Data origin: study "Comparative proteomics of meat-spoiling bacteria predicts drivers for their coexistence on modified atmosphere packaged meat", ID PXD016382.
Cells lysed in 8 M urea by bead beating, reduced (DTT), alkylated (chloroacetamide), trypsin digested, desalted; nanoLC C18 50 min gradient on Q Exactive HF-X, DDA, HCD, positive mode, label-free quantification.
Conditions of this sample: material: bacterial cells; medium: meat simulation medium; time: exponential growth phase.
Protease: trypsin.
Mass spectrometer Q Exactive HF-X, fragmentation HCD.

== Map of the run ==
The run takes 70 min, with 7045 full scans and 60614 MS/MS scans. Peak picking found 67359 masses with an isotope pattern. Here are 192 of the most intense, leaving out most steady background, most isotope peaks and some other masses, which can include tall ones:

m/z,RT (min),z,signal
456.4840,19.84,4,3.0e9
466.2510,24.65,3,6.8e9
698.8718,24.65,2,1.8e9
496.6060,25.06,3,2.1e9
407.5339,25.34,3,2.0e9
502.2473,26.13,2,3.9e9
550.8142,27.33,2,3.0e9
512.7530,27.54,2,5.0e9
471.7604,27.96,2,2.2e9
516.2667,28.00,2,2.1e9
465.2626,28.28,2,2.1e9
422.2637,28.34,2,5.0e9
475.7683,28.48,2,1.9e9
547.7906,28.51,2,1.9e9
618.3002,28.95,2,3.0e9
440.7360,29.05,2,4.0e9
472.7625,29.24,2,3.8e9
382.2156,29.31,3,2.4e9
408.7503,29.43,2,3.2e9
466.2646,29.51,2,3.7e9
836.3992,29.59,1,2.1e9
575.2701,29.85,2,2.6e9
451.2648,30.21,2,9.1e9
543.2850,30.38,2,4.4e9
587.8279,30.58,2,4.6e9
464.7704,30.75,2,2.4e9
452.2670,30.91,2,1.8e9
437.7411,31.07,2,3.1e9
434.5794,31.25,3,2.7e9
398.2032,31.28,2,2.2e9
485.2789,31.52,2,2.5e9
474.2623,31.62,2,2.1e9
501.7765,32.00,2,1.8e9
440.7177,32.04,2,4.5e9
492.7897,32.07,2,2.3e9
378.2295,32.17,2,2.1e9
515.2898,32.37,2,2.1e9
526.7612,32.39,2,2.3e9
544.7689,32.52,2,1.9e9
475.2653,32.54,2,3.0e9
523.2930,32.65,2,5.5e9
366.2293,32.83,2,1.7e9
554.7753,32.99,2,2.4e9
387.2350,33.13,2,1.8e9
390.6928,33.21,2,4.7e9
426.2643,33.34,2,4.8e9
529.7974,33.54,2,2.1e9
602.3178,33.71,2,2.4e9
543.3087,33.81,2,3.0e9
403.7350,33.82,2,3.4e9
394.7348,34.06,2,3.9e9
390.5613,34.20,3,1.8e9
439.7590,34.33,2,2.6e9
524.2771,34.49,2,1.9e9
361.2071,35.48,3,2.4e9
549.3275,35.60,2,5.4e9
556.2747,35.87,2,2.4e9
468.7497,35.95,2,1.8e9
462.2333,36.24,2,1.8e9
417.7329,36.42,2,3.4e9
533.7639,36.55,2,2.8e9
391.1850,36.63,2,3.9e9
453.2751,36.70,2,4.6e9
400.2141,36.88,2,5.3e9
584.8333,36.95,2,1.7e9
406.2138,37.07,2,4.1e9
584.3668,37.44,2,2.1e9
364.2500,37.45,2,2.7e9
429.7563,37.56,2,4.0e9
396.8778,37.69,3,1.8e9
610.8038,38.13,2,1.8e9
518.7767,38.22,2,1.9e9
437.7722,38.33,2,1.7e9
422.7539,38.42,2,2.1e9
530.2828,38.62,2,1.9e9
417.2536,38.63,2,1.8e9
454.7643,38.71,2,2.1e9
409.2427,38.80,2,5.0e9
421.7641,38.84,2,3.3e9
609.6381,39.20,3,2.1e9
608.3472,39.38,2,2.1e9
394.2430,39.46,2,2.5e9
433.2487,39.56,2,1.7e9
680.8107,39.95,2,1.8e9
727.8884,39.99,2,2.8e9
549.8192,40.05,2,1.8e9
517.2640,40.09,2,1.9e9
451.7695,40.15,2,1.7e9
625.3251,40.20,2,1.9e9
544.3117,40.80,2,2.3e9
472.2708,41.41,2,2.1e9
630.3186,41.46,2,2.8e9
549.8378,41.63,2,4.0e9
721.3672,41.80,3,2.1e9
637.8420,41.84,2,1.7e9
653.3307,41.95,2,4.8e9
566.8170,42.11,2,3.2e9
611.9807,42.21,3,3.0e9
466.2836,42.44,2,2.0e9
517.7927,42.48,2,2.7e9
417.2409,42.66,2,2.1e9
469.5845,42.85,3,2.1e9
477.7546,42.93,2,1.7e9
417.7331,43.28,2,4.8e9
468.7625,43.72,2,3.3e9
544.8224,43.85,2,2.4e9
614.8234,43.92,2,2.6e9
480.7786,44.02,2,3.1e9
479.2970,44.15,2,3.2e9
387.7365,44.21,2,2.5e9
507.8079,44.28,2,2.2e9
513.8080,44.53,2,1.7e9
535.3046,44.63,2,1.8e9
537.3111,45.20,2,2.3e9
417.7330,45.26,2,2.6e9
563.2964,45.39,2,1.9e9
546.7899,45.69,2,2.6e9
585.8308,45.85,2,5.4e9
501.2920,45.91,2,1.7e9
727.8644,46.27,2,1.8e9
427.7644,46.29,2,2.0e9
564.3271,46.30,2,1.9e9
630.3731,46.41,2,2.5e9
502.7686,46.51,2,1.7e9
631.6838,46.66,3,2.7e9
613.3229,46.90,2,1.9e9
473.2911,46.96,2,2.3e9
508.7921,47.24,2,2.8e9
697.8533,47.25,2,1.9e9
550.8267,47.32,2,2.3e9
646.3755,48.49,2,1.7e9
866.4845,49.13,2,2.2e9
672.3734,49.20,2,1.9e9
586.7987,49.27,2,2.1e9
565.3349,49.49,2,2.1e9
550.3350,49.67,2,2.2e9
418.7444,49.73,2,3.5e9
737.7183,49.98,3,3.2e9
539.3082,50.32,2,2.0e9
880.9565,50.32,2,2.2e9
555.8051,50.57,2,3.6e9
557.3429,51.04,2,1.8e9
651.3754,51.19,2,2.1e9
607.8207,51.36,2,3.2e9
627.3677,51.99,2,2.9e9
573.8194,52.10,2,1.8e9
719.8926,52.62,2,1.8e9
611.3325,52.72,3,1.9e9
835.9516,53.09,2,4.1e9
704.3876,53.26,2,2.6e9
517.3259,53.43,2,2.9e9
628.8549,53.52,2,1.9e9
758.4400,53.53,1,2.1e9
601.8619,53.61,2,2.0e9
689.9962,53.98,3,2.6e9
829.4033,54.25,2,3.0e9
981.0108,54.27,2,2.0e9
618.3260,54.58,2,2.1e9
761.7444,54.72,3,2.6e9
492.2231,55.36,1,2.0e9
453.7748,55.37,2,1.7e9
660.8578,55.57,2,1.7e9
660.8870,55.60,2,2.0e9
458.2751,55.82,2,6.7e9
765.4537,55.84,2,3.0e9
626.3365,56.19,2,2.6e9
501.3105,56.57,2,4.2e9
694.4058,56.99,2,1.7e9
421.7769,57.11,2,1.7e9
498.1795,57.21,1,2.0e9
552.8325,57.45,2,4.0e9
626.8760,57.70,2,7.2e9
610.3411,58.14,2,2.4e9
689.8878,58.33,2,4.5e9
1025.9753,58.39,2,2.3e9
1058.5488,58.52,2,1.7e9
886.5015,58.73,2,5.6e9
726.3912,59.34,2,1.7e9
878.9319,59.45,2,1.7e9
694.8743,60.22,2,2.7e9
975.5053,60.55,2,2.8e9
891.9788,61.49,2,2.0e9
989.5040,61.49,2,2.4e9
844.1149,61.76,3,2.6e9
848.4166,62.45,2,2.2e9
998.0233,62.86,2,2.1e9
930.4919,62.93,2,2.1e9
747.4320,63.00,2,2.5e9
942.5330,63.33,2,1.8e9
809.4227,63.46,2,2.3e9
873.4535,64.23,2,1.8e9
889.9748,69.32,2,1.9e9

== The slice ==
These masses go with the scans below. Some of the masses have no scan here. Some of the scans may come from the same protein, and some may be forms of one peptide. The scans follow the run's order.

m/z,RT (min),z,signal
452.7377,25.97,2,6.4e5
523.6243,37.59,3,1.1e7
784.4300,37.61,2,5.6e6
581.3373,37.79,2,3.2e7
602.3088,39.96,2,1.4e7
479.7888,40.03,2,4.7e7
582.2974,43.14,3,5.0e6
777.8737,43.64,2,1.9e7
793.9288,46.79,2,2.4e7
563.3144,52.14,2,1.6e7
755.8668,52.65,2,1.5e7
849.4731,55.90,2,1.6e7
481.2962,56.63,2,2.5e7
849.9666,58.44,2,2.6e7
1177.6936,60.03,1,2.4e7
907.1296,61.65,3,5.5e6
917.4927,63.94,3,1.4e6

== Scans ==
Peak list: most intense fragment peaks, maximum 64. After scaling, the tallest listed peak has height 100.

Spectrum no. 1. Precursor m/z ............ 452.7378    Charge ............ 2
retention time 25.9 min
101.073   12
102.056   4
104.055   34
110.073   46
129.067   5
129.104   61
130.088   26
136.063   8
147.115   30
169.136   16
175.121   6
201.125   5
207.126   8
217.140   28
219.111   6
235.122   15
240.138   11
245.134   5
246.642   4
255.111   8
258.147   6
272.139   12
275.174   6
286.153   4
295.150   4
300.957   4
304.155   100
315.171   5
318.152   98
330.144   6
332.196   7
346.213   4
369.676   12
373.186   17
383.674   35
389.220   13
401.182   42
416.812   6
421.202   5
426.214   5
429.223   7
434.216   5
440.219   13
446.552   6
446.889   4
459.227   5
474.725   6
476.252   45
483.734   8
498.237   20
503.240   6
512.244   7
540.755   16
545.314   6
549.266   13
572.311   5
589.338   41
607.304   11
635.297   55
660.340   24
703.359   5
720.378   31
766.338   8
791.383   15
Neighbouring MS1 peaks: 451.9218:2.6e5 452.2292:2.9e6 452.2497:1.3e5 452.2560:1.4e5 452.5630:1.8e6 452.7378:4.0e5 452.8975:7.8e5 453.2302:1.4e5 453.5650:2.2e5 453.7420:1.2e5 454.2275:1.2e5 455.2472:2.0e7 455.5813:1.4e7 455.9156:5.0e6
Fragment annotation: 147.12 = y1, 275.17 = y3, 346.21 = y4, 545.31 = y6, 660.34 = y7, 791.38 = y8, 245.13 = b2, 129.10 = y1-H2O, 130.09 = y1-NH3, 258.15 = y3-NH3, 217.14 = a2, 101.07 = imm(Q), 104.06 = imm(M)
Putative IDs:
* IMDAQAAGK (firm, 99%)
Protein: Adenine deaminase (ade, A0ABM9UYW2)
Likely also present: DREPHMLSGGQK, charge 3, m/z 452.23; its peaks: 272.14 = b2, 332.20 = y3, 389.22 = y4, 401.18 = b3, 476.25 = y5, 498.24 = b4, 589.34 = y6, 635.30 = b5, 720.38 = y7, 766.34 = b6

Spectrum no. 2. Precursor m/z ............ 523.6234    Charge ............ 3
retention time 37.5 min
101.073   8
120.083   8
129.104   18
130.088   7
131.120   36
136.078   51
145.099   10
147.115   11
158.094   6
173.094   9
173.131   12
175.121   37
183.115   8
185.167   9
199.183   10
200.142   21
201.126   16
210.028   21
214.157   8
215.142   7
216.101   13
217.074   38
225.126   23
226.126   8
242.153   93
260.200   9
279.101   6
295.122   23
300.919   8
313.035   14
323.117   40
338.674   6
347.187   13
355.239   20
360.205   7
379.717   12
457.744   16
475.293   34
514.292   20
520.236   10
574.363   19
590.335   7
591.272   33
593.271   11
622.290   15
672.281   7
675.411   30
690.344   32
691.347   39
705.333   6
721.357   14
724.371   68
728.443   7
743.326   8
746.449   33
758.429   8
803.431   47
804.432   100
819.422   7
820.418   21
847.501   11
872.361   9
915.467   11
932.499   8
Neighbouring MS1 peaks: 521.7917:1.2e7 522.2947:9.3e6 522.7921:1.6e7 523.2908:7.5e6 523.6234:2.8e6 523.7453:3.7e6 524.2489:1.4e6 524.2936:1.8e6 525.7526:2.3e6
Fragment annotation: 147.12 = y1, 260.20 = y2, 475.29 = y4, 574.36 = y5, 675.41 = y6, 746.45 = y7, 847.50 = y8, 279.10 = b2, 622.29 = b5, 721.36 = b6, 129.10 = y1-H2O, 130.09 = y1-NH3, 728.44 = y7-H2O, 101.07 = imm(Q), 136.08 = imm(Y)
Putative IDs:
* YDKTNVTATVSQIK at M+1 (firm, 99%)
Protein: YbbR-like protein (KIJ12_09245, A0A9Q3SYK5)

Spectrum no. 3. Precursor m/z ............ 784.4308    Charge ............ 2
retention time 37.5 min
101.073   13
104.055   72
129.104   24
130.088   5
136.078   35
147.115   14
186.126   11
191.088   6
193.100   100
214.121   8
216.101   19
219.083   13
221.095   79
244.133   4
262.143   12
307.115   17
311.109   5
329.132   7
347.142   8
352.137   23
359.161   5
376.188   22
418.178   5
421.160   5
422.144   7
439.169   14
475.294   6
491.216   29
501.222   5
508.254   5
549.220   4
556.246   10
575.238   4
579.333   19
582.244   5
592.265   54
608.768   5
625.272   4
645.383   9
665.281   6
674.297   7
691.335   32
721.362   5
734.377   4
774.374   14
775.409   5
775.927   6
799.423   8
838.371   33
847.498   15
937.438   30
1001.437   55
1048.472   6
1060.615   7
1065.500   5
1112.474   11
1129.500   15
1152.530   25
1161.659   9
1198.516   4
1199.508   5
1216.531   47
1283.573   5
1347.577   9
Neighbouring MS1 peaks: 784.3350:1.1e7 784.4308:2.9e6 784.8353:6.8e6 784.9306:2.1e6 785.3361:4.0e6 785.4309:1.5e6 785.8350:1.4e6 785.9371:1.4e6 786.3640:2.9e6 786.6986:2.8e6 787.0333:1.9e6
Fragment annotation: 147.12 = y1, 475.29 = y4, 847.50 = y8, 1060.62 = y10, 1161.66 = y11, 645.38 = y12++, 721.36 = b6, 129.10 = y1-H2O, 130.09 = y1-NH3, 491.22 = b4-NH3, 101.07 = imm(Q), 136.08 = imm(Y)
Putative IDs:
* YDKTNVTATVSQIK (good, 90%)
Protein: YbbR-like protein (KIJ12_09245, A0A9Q3SYK5)
Likely also present: GYMSQYM[Oxidation]VTDNDK, charge 2, m/z 784.33; its peaks: 221.10 = b2, 262.14 = y2, 352.14 = b3, 376.19 = y3, 439.17 = b4, 592.27 = y5, 691.34 = y6, 838.37 = y7, 1001.44 = y8, 1129.50 = y9, 1216.53 = y10, 1347.58 = y11

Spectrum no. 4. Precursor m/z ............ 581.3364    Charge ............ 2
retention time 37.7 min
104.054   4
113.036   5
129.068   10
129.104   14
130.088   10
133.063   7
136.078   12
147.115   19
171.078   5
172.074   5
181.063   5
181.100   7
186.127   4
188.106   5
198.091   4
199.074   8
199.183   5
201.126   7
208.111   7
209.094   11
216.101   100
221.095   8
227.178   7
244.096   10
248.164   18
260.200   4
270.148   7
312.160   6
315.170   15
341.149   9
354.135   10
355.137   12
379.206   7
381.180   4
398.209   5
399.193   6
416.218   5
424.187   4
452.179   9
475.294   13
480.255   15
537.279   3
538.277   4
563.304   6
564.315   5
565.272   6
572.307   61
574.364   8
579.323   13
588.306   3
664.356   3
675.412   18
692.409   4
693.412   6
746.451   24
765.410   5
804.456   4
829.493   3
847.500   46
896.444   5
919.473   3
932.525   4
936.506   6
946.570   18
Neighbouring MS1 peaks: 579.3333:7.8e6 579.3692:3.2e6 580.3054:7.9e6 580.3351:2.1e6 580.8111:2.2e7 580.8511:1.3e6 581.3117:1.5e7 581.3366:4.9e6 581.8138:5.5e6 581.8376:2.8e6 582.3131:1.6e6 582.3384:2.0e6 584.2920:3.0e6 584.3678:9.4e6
Relative to scan 3, this peptide measures about 406.19 Da lighter. Recurring here: scan 3's y1, y4 and y8. Shifted by that mass: scan 3's b6 to 315.17 (b3 here).
Fragment annotation: 147.12 = y1, 260.20 = y2, 475.29 = y4, 574.36 = y5, 675.41 = y6, 746.45 = y7, 847.50 = y8, 946.57 = y9, 216.10 = b2, 315.17 = b3, 416.22 = b4, 588.31 = b6, 129.10 = y1-H2O, 130.09 = y1-NH3, 829.49 = y8-H2O, 198.09 = b2-H2O, 199.07 = b2-NH3, 398.21 = b4-H2O, 399.19 = b4-NH3, 188.11 = a2, 201.13 = internal-VT
Putative IDs:
* TNVTATVSQIK (firm, 99%)
Protein: YbbR-like protein (KIJ12_09245, A0A9Q3SYK5)

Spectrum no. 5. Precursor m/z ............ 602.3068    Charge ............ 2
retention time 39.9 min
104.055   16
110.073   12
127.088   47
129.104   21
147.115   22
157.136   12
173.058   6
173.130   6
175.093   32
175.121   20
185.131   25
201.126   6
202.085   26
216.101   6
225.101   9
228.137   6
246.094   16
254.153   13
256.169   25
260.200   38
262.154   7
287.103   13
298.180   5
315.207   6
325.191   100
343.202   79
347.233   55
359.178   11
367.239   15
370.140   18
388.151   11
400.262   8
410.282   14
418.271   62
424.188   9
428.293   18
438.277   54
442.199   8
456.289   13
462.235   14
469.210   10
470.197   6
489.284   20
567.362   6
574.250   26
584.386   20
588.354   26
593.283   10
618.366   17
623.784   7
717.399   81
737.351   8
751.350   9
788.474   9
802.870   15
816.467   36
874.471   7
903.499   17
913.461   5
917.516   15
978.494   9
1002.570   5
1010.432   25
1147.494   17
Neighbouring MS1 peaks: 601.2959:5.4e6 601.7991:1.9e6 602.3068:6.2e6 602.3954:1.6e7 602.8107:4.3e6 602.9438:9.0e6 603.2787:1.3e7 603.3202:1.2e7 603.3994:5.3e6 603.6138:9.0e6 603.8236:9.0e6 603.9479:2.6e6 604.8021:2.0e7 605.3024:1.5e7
Fragment annotation: 175.12 = y1, 262.15 = y2, 489.28 = y4, 588.35 = y5, 717.40 = y6, 816.47 = y7, 917.52 = y8, 173.06 = b2, 287.10 = b3, 388.15 = b4, 370.14 = b4-H2O, 469.21 = b5-H2O, 470.20 = b5-NH3
Putative IDs:
* N[Deamidated]GNTVEVNLSR (firm, 98%)
Protein: YbbR-like protein (KIJ12_09245, A0A9Q3SYK5)

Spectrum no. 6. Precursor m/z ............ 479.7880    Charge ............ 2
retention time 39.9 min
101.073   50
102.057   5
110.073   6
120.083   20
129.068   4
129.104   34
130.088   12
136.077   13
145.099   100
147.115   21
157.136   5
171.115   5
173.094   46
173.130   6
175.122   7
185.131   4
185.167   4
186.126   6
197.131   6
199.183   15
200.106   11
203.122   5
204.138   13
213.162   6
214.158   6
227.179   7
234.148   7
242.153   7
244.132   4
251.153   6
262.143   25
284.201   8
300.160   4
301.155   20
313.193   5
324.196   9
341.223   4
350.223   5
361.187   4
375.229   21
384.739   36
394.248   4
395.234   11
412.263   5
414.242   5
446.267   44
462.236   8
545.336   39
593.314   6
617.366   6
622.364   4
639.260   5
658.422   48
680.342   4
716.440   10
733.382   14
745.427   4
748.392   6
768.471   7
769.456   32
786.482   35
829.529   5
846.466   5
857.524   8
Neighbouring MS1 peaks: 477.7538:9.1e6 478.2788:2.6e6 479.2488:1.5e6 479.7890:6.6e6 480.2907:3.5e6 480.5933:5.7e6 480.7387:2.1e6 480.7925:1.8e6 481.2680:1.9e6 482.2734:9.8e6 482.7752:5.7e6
Fragment annotation: 147.12 = y1, 262.14 = y2, 375.23 = y3, 446.27 = y4, 545.34 = y5, 658.42 = y6, 786.48 = y7, 857.52 = y8, 173.09 = b2, 301.16 = b3, 414.24 = b4, 129.10 = y1-H2O, 130.09 = y1-NH3, 244.13 = y2-H2O, 768.47 = y7-H2O, 769.46 = y7-NH3, 384.74 = y7-H2O++, 145.10 = a2, 157.14 = internal-AL-CO, 171.12 = internal-VA, 185.13 = internal-AL, 185.17 = internal-LV-CO, 200.11 = internal-AQ, 213.16 = internal-LV, 214.16 = internal-QL-CO, 242.15 = internal-QL, 284.20 = internal-LVA, 300.16 = internal-ALD, 313.19 = internal-AQL, 341.22 = internal-QLV, 412.26 = internal-AQLV, 101.07 = imm(Q)
Putative IDs:
* TAQLVALDK (firm, 99%)
Protein: YbbR-like protein (KIJ12_09245, A0A9Q3SYK5)

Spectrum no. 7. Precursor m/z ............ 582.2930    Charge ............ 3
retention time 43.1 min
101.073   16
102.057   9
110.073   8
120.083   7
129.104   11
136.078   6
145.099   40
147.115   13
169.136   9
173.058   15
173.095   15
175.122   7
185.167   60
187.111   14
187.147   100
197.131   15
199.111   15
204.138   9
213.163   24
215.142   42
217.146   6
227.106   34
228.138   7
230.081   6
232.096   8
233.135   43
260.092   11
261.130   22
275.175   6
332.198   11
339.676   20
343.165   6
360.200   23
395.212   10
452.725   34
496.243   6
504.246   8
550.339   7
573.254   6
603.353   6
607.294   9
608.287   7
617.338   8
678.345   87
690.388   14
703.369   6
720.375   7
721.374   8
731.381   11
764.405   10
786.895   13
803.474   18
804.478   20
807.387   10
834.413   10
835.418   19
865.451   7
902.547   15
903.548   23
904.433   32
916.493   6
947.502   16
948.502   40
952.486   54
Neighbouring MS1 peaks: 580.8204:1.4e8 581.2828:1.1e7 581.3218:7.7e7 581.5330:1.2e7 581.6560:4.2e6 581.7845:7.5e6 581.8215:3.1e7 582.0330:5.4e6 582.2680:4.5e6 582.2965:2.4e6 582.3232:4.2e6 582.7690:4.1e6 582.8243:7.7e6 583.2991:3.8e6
Fragment annotation: no assignments
Putative IDs: no reliable match

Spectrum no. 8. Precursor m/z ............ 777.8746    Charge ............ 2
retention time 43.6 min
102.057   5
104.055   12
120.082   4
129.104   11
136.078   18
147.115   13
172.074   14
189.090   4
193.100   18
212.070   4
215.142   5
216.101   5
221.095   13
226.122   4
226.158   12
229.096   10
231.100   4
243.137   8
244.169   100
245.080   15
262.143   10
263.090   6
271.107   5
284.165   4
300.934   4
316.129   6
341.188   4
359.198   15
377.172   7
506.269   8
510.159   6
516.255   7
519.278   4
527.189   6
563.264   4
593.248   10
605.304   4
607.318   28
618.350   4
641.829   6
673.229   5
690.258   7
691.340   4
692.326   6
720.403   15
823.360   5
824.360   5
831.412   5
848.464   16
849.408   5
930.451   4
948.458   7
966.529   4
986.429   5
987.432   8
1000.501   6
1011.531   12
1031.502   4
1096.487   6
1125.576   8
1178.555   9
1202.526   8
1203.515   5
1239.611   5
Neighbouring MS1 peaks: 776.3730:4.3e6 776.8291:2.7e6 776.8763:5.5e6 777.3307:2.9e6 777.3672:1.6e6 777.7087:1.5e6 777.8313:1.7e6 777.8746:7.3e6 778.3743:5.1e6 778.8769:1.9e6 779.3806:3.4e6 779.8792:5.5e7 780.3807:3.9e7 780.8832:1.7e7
Fragment annotation: 147.12 = y1, 244.17 = y2, 359.20 = y3, 506.27 = y4, 607.32 = y5, 720.40 = y6, 848.46 = y7, 1011.53 = y8, 1125.58 = y9, 1239.61 = y10, 172.07 = b2, 229.10 = b3, 316.13 = b4, 129.10 = y1-H2O, 226.16 = y2-H2O, 341.19 = y3-H2O, 212.07 = b3-NH3, 527.19 = b6-NH3, 690.26 = b7-NH3, 215.14 = internal-IT, 120.08 = imm(F), 136.08 = imm(Y)
Putative IDs:
* NGGSNNYQITFDPK (firm, 99%)
Protein: YbbR-like protein (KIJ12_09245, A0A9Q3SYK5)

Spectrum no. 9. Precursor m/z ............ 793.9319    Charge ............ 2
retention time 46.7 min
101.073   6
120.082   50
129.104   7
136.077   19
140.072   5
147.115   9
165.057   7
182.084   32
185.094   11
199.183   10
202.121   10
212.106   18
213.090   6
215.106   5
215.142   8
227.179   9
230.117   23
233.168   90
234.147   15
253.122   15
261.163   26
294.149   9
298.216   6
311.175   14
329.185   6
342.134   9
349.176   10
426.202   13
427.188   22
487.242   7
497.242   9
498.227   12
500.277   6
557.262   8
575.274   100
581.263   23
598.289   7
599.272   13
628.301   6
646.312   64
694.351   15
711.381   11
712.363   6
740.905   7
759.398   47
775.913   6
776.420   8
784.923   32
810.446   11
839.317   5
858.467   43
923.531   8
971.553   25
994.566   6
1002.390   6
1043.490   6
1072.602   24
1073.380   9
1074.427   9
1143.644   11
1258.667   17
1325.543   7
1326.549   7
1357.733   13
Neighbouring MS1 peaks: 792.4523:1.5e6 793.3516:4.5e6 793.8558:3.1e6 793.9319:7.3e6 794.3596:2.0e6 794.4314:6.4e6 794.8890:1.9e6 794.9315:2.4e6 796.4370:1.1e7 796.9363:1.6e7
Fragment annotation: 147.12 = y1, 234.15 = y2, 349.18 = y3, 575.27 = y5, 646.31 = y6, 759.40 = y7, 858.47 = y8, 971.55 = y9, 1072.60 = y10, 1143.64 = y11, 1258.67 = y12, 1357.73 = y13, 230.12 = b2, 329.19 = b3, 129.10 = y1-H2O, 557.26 = y5-H2O, 628.30 = y6-H2O, 212.11 = b2-H2O, 213.09 = b2-NH3, 311.18 = b3-H2O, 426.20 = b4-H2O, 427.19 = b4-NH3, 497.24 = b5-H2O, 498.23 = b5-NH3, 598.29 = b6-H2O, 599.27 = b6-NH3, 711.38 = b7-H2O, 712.36 = b7-NH3, 810.45 = b8-H2O, 923.53 = b9-H2O, 994.57 = b10-H2O, 101.07 = a1, 202.12 = a2, 784.92 = parent-H2O++, 215.11 = internal-VD, 215.14 = internal-TL, 342.13 = internal-PED
Putative IDs:
* QTVDATLVIAPEDSK (firm, 99%)
Protein: YbbR-like protein (KIJ12_09245, A0A9Q3SYK5)

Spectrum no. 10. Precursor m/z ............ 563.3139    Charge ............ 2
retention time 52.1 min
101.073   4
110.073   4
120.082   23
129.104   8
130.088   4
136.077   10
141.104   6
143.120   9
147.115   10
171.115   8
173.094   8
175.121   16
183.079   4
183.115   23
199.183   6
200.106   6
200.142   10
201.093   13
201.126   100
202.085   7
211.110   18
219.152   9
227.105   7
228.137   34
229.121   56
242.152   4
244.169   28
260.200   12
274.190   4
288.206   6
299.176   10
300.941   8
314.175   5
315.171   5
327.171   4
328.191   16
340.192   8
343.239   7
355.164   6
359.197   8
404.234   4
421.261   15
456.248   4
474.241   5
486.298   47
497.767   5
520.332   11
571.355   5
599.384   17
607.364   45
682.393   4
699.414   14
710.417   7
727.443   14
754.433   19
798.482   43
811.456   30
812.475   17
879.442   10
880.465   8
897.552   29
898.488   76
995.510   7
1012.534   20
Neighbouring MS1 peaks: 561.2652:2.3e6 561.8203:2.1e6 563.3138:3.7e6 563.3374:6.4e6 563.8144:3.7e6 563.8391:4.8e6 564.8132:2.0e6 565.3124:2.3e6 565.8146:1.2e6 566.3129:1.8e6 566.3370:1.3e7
Fragment annotation: 175.12 = y1, 274.19 = y2, 421.26 = y3, 520.33 = y4, 607.36 = y5, 754.43 = y6, 811.46 = y7, 898.49 = y8, 1012.53 = y9, 228.14 = b2, 315.17 = b3, 404.23 = y3-NH3, 995.51 = y9-NH3, 497.77 = y9-H2O++, 211.11 = b2-NH3, 355.16 = b4-NH3, 200.14 = a2, 120.08 = imm(F)
Putative IDs:
* LNSGFSVFVR (firm, 99%)
Protein: Adenine deaminase (ade, A0ABM9UYW2)

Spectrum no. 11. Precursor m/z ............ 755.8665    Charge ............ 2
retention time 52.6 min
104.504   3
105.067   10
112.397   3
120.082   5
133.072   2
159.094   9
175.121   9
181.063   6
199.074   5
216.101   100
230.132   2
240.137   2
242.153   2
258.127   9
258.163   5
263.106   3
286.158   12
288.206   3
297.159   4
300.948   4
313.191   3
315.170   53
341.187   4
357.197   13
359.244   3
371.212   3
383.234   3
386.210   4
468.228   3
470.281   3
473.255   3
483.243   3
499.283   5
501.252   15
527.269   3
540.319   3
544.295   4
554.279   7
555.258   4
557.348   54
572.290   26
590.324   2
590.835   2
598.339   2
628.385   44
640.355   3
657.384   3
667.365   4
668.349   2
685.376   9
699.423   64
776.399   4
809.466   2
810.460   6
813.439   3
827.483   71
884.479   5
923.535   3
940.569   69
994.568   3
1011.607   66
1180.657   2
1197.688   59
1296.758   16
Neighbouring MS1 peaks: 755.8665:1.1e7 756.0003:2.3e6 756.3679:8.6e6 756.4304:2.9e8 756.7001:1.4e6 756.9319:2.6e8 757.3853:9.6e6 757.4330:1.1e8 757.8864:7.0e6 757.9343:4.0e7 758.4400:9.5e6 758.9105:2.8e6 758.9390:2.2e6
Fragment annotation: 590.32 = y5, 776.40 = y6, 263.11 = b2, 501.25 = y8-NH3++, 120.08 = imm(F), 159.09 = imm(W)
Putative IDs:
* FDETELWIDNTK (good, 90%)
Protein: Adenine deaminase (ade, A0ABM9UYW2)

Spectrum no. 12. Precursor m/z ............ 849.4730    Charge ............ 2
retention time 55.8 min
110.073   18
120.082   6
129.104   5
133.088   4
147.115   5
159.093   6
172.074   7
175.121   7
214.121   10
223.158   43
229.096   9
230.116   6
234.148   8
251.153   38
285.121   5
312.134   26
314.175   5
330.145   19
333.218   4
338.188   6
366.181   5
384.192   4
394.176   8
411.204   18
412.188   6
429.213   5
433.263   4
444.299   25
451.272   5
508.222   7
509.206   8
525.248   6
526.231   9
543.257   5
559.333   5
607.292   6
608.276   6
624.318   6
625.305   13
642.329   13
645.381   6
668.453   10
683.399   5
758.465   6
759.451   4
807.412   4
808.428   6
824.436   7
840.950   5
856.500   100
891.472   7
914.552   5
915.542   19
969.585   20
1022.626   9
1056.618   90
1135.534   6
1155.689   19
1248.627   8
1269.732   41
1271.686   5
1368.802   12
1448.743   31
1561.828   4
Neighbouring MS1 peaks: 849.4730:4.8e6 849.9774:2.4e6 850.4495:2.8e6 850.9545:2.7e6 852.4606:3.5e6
Fragment annotation: 175.12 = y1, 444.30 = y4, 559.33 = y5, 759.45 = y7, 856.50 = y8, 969.59 = y9, 1056.62 = y10, 1155.69 = y11, 1269.73 = y12, 1368.80 = y13, 172.07 = b2, 229.10 = b3, 330.15 = b4, 429.21 = b5, 543.26 = b6, 642.33 = b7, 312.13 = b4-H2O, 411.20 = b5-H2O, 412.19 = b5-NH3, 525.25 = b6-H2O, 526.23 = b6-NH3, 624.32 = b7-H2O, 625.31 = b7-NH3, 824.44 = b9-H2O, 214.12 = internal-VN
Putative IDs:
* NGGTVNVSLPSIDGIVR (firm, 99%)
Protein: YbbR-like protein (KIJ12_09245, A0A9Q3SYK5)
Likely also present: HISILEDWSGLDVSK, charge 2, m/z 849.95; its peaks: 147.12 = y1, 234.15 = y2, 251.15 = b2, 333.22 = y3, 338.19 = b3, 451.27 = b4, 808.43 = b7, 891.47 = y8, 1135.53 = y10, 1248.63 = y11, 1448.74 = y13, 1561.83 = y14

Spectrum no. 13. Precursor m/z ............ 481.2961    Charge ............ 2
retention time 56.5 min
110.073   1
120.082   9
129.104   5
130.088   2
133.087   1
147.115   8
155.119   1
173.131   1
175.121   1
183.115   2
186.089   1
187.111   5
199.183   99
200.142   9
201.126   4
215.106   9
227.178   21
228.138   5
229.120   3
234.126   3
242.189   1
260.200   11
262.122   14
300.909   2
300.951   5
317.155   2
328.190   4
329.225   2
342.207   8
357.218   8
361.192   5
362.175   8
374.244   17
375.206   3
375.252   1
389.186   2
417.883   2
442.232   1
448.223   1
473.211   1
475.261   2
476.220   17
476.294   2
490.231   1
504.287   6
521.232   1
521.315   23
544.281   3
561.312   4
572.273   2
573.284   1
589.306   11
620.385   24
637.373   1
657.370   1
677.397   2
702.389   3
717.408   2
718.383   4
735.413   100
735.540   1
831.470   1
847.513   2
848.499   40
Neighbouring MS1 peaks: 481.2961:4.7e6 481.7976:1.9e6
Fragment annotation: 147.12 = y1, 260.20 = y2, 374.24 = y3, 521.32 = y4, 620.39 = y5, 735.41 = y6, 848.50 = y7, 227.18 = b2, 342.21 = b3, 702.39 = b6, 129.10 = y1-H2O, 130.09 = y1-NH3, 242.19 = y2-H2O, 357.22 = y3-NH3, 504.29 = y4-NH3, 717.41 = y6-H2O, 718.38 = y6-NH3, 831.47 = y7-NH3, 199.18 = a2, 187.11 = internal-DV-CO, 200.14 = internal-NL-CO, 201.13 = internal-LD-CO, 215.11 = internal-DV, 228.14 = internal-NL, 229.12 = internal-LD, 234.13 = internal-FN-CO, 262.12 = internal-FN, 328.19 = internal-LDV, 361.19 = internal-VFN, 362.18 = internal-DVF, 375.21 = internal-FNL, 475.26 = internal-LDVF, 476.22 = internal-DVFN, 120.08 = imm(F)
Putative IDs:
* ILDVFNLK (firm, 99%)
Protein: Adenine deaminase (ade, A0ABM9UYW2)

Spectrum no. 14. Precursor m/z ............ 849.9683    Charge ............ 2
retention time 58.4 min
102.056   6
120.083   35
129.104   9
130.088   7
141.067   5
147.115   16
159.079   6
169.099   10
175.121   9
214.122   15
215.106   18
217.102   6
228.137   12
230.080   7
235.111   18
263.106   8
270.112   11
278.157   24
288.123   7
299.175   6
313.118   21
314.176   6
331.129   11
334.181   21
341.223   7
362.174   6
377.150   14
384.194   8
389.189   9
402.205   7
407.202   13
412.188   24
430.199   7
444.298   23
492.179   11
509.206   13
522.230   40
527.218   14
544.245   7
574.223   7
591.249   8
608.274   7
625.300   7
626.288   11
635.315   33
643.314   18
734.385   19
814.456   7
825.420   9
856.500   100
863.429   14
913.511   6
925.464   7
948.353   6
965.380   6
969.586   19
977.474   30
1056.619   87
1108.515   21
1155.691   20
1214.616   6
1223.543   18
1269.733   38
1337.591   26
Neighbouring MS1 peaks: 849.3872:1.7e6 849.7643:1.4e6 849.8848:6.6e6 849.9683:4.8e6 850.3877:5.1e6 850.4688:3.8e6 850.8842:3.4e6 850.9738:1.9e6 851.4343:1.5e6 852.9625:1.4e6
Relative to scan 12, this peptide measures about 0.99 Da heavier. Recurring here: scan 12's y1, y4, y8, y9, y10, y11 and y12. Moved by the same mass: scan 12's b3 to 230.08, b4 to 331.13, b5 to 430.20, b6 to 544.25, b7 to 643.31.
Fragment annotation: 175.12 = y1, 444.30 = y4, 856.50 = y8, 969.59 = y9, 1056.62 = y10, 1155.69 = y11, 1269.73 = y12, 230.08 = b3, 331.13 = b4, 430.20 = b5, 544.25 = b6, 643.31 = b7, 313.12 = b4-H2O, 412.19 = b5-H2O, 527.22 = b6-NH3, 625.30 = b7-H2O, 626.29 = b7-NH3, 825.42 = b9-H2O, 402.21 = a5, 141.07 = internal-GT-H2O, 159.08 = internal-GT, 214.12 = internal-VN
Putative IDs:
* N[Deamidated]GGTVNVSLPSIDGIVR (firm, 98%)
Protein: YbbR-like protein (KIJ12_09245, A0A9Q3SYK5)

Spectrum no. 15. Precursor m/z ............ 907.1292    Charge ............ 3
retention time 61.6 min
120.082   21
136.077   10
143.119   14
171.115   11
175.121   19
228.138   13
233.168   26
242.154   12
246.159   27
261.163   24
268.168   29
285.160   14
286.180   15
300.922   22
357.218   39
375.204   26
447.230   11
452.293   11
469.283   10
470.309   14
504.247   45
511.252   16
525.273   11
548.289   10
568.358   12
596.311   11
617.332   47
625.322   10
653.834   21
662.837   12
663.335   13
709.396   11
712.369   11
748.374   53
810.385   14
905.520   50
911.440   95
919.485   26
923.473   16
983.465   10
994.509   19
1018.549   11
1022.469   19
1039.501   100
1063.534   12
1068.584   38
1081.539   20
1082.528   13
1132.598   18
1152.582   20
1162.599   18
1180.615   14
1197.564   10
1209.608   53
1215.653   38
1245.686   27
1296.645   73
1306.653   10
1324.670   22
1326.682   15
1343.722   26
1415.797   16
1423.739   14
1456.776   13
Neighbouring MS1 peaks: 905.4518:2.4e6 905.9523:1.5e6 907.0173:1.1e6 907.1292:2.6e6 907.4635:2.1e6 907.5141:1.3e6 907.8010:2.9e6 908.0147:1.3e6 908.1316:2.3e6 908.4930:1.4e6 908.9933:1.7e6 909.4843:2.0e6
Fragment annotation: 175.12 = y1, 246.16 = y2, 375.20 = y3, 504.25 = y4, 617.33 = y5, 748.37 = y6, 911.44 = y7, 1039.50 = y8, 1152.58 = y9, 1209.61 = y10, 1296.65 = y11, 261.16 = b2, 447.23 = b4, 810.39 = b7, 923.47 = b8, 994.51 = b9, 1081.54 = b10, 1180.62 = b11, 1324.67 = b13, 662.84 = b13++, 1423.74 = b14, 712.37 = b14++, 1022.47 = y8-NH3, 511.25 = y8-H2O++, 663.34 = b6-H2O, 1063.53 = b10-H2O, 1162.60 = b11-H2O, 625.32 = b12-H2O++, 1306.65 = b13-H2O, 653.83 = b13-H2O++, 233.17 = a2, 143.12 = internal-GI-CO, 171.12 = internal-GI, 242.15 = internal-IQ, 548.29 = internal-PHEIA, 120.08 = imm(F), 136.08 = imm(Y)
Putative IDs:
* IFADPHEIASVSGVSGIQYMLEEAR (firm, 99%)
Protein: Adenine deaminase (ade, A0ABM9UYW2)
Likely also present: ATLALQFYPVLAGSAYK, charge 2, m/z 907.01; its peaks: 286.18 = b3, 357.22 = b4, 525.27 = y5, 596.31 = y6, 709.40 = y7, 905.52 = y9, 1068.58 = y10, 1215.65 = y11, 1343.72 = y12

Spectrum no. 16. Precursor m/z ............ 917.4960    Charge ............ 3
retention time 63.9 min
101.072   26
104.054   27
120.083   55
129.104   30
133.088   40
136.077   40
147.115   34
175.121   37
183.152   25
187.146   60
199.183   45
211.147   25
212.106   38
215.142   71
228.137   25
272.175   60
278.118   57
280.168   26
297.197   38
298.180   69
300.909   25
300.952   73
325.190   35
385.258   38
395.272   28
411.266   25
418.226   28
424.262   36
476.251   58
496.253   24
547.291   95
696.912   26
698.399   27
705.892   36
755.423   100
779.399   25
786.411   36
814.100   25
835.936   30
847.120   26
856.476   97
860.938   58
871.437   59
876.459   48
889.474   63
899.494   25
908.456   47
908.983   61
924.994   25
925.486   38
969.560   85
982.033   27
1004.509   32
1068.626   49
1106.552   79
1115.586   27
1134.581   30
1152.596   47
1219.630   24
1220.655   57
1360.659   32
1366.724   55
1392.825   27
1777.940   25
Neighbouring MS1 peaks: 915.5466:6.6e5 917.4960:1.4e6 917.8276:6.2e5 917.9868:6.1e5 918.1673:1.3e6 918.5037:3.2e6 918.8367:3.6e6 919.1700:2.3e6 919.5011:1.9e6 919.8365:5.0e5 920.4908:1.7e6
Fragment annotation: 147.12 = y1, 476.25 = y4, 547.29 = y5, 876.46 = y8, 1004.51 = y9, 215.14 = b2, 129.10 = y1-H2O, 1152.60 = y22-NH3++, 298.18 = b3-H2O, 411.27 = b4-H2O, 187.15 = a2, 228.14 = internal-IGG, 395.27 = internal-LPLA, 101.07 = imm(Q), 104.05 = imm(M), 120.08 = imm(F)
Putative IDs:
* ITTLPLAIGGLMSDQSFQDTIATNNK at M+1 (tentative, 60%)
Protein: Adenine deaminase (ade, A0ABM9UYW2), if the peptide is right

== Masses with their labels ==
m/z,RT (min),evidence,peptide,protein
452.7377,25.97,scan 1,IMDAQAAGK,ade
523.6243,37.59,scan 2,YDKTNVTATVSQIK at M+1,YbbR-like protein (A0A9Q3SYK5)
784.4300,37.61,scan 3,YDKTNVTATVSQIK,YbbR-like protein (A0A9Q3SYK5)
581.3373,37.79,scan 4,TNVTATVSQIK,YbbR-like protein (A0A9Q3SYK5)
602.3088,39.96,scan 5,N[Deamidated]GNTVEVNLSR,YbbR-like protein (A0A9Q3SYK5)
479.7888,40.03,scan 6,TAQLVALDK,YbbR-like protein (A0A9Q3SYK5)
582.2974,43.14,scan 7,no label,-
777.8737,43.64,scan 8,NGGSNNYQITFDPK,YbbR-like protein (A0A9Q3SYK5)
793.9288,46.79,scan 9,QTVDATLVIAPEDSK,YbbR-like protein (A0A9Q3SYK5)
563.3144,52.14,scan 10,LNSGFSVFVR,ade
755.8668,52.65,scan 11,FDETELWIDNTK,ade
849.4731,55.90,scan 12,NGGTVNVSLPSIDGIVR,YbbR-like protein (A0A9Q3SYK5)
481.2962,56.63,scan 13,ILDVFNLK,ade
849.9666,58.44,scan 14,N[Deamidated]GGTVNVSLPSIDGIVR,YbbR-like protein (A0A9Q3SYK5)
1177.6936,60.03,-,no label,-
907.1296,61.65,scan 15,IFADPHEIASVSGVSGIQYMLEEAR,ade
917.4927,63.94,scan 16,ITTLPLAIGGLMSDQSFQDTIATNNK at M+1 (uncertain),"ade, if the peptide is right"

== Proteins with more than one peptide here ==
- Scans 1, 10, 11, 13 and 15: 5 peptides of Adenine deaminase (ade, A0ABM9UYW2). These scans cover residues 20-39, 95-119, 182-190 and 228-237 of its 557 residues. Scan 16 may belong here too.
- Scans 2, 3, 4, 5, 6, 8, 9, 12 and 14: 7 peptides of YbbR-like protein (KIJ12_09245, A0A9Q3SYK5). These scans cover residues 202-236, 246-259 and 287-317 of its 359 residues.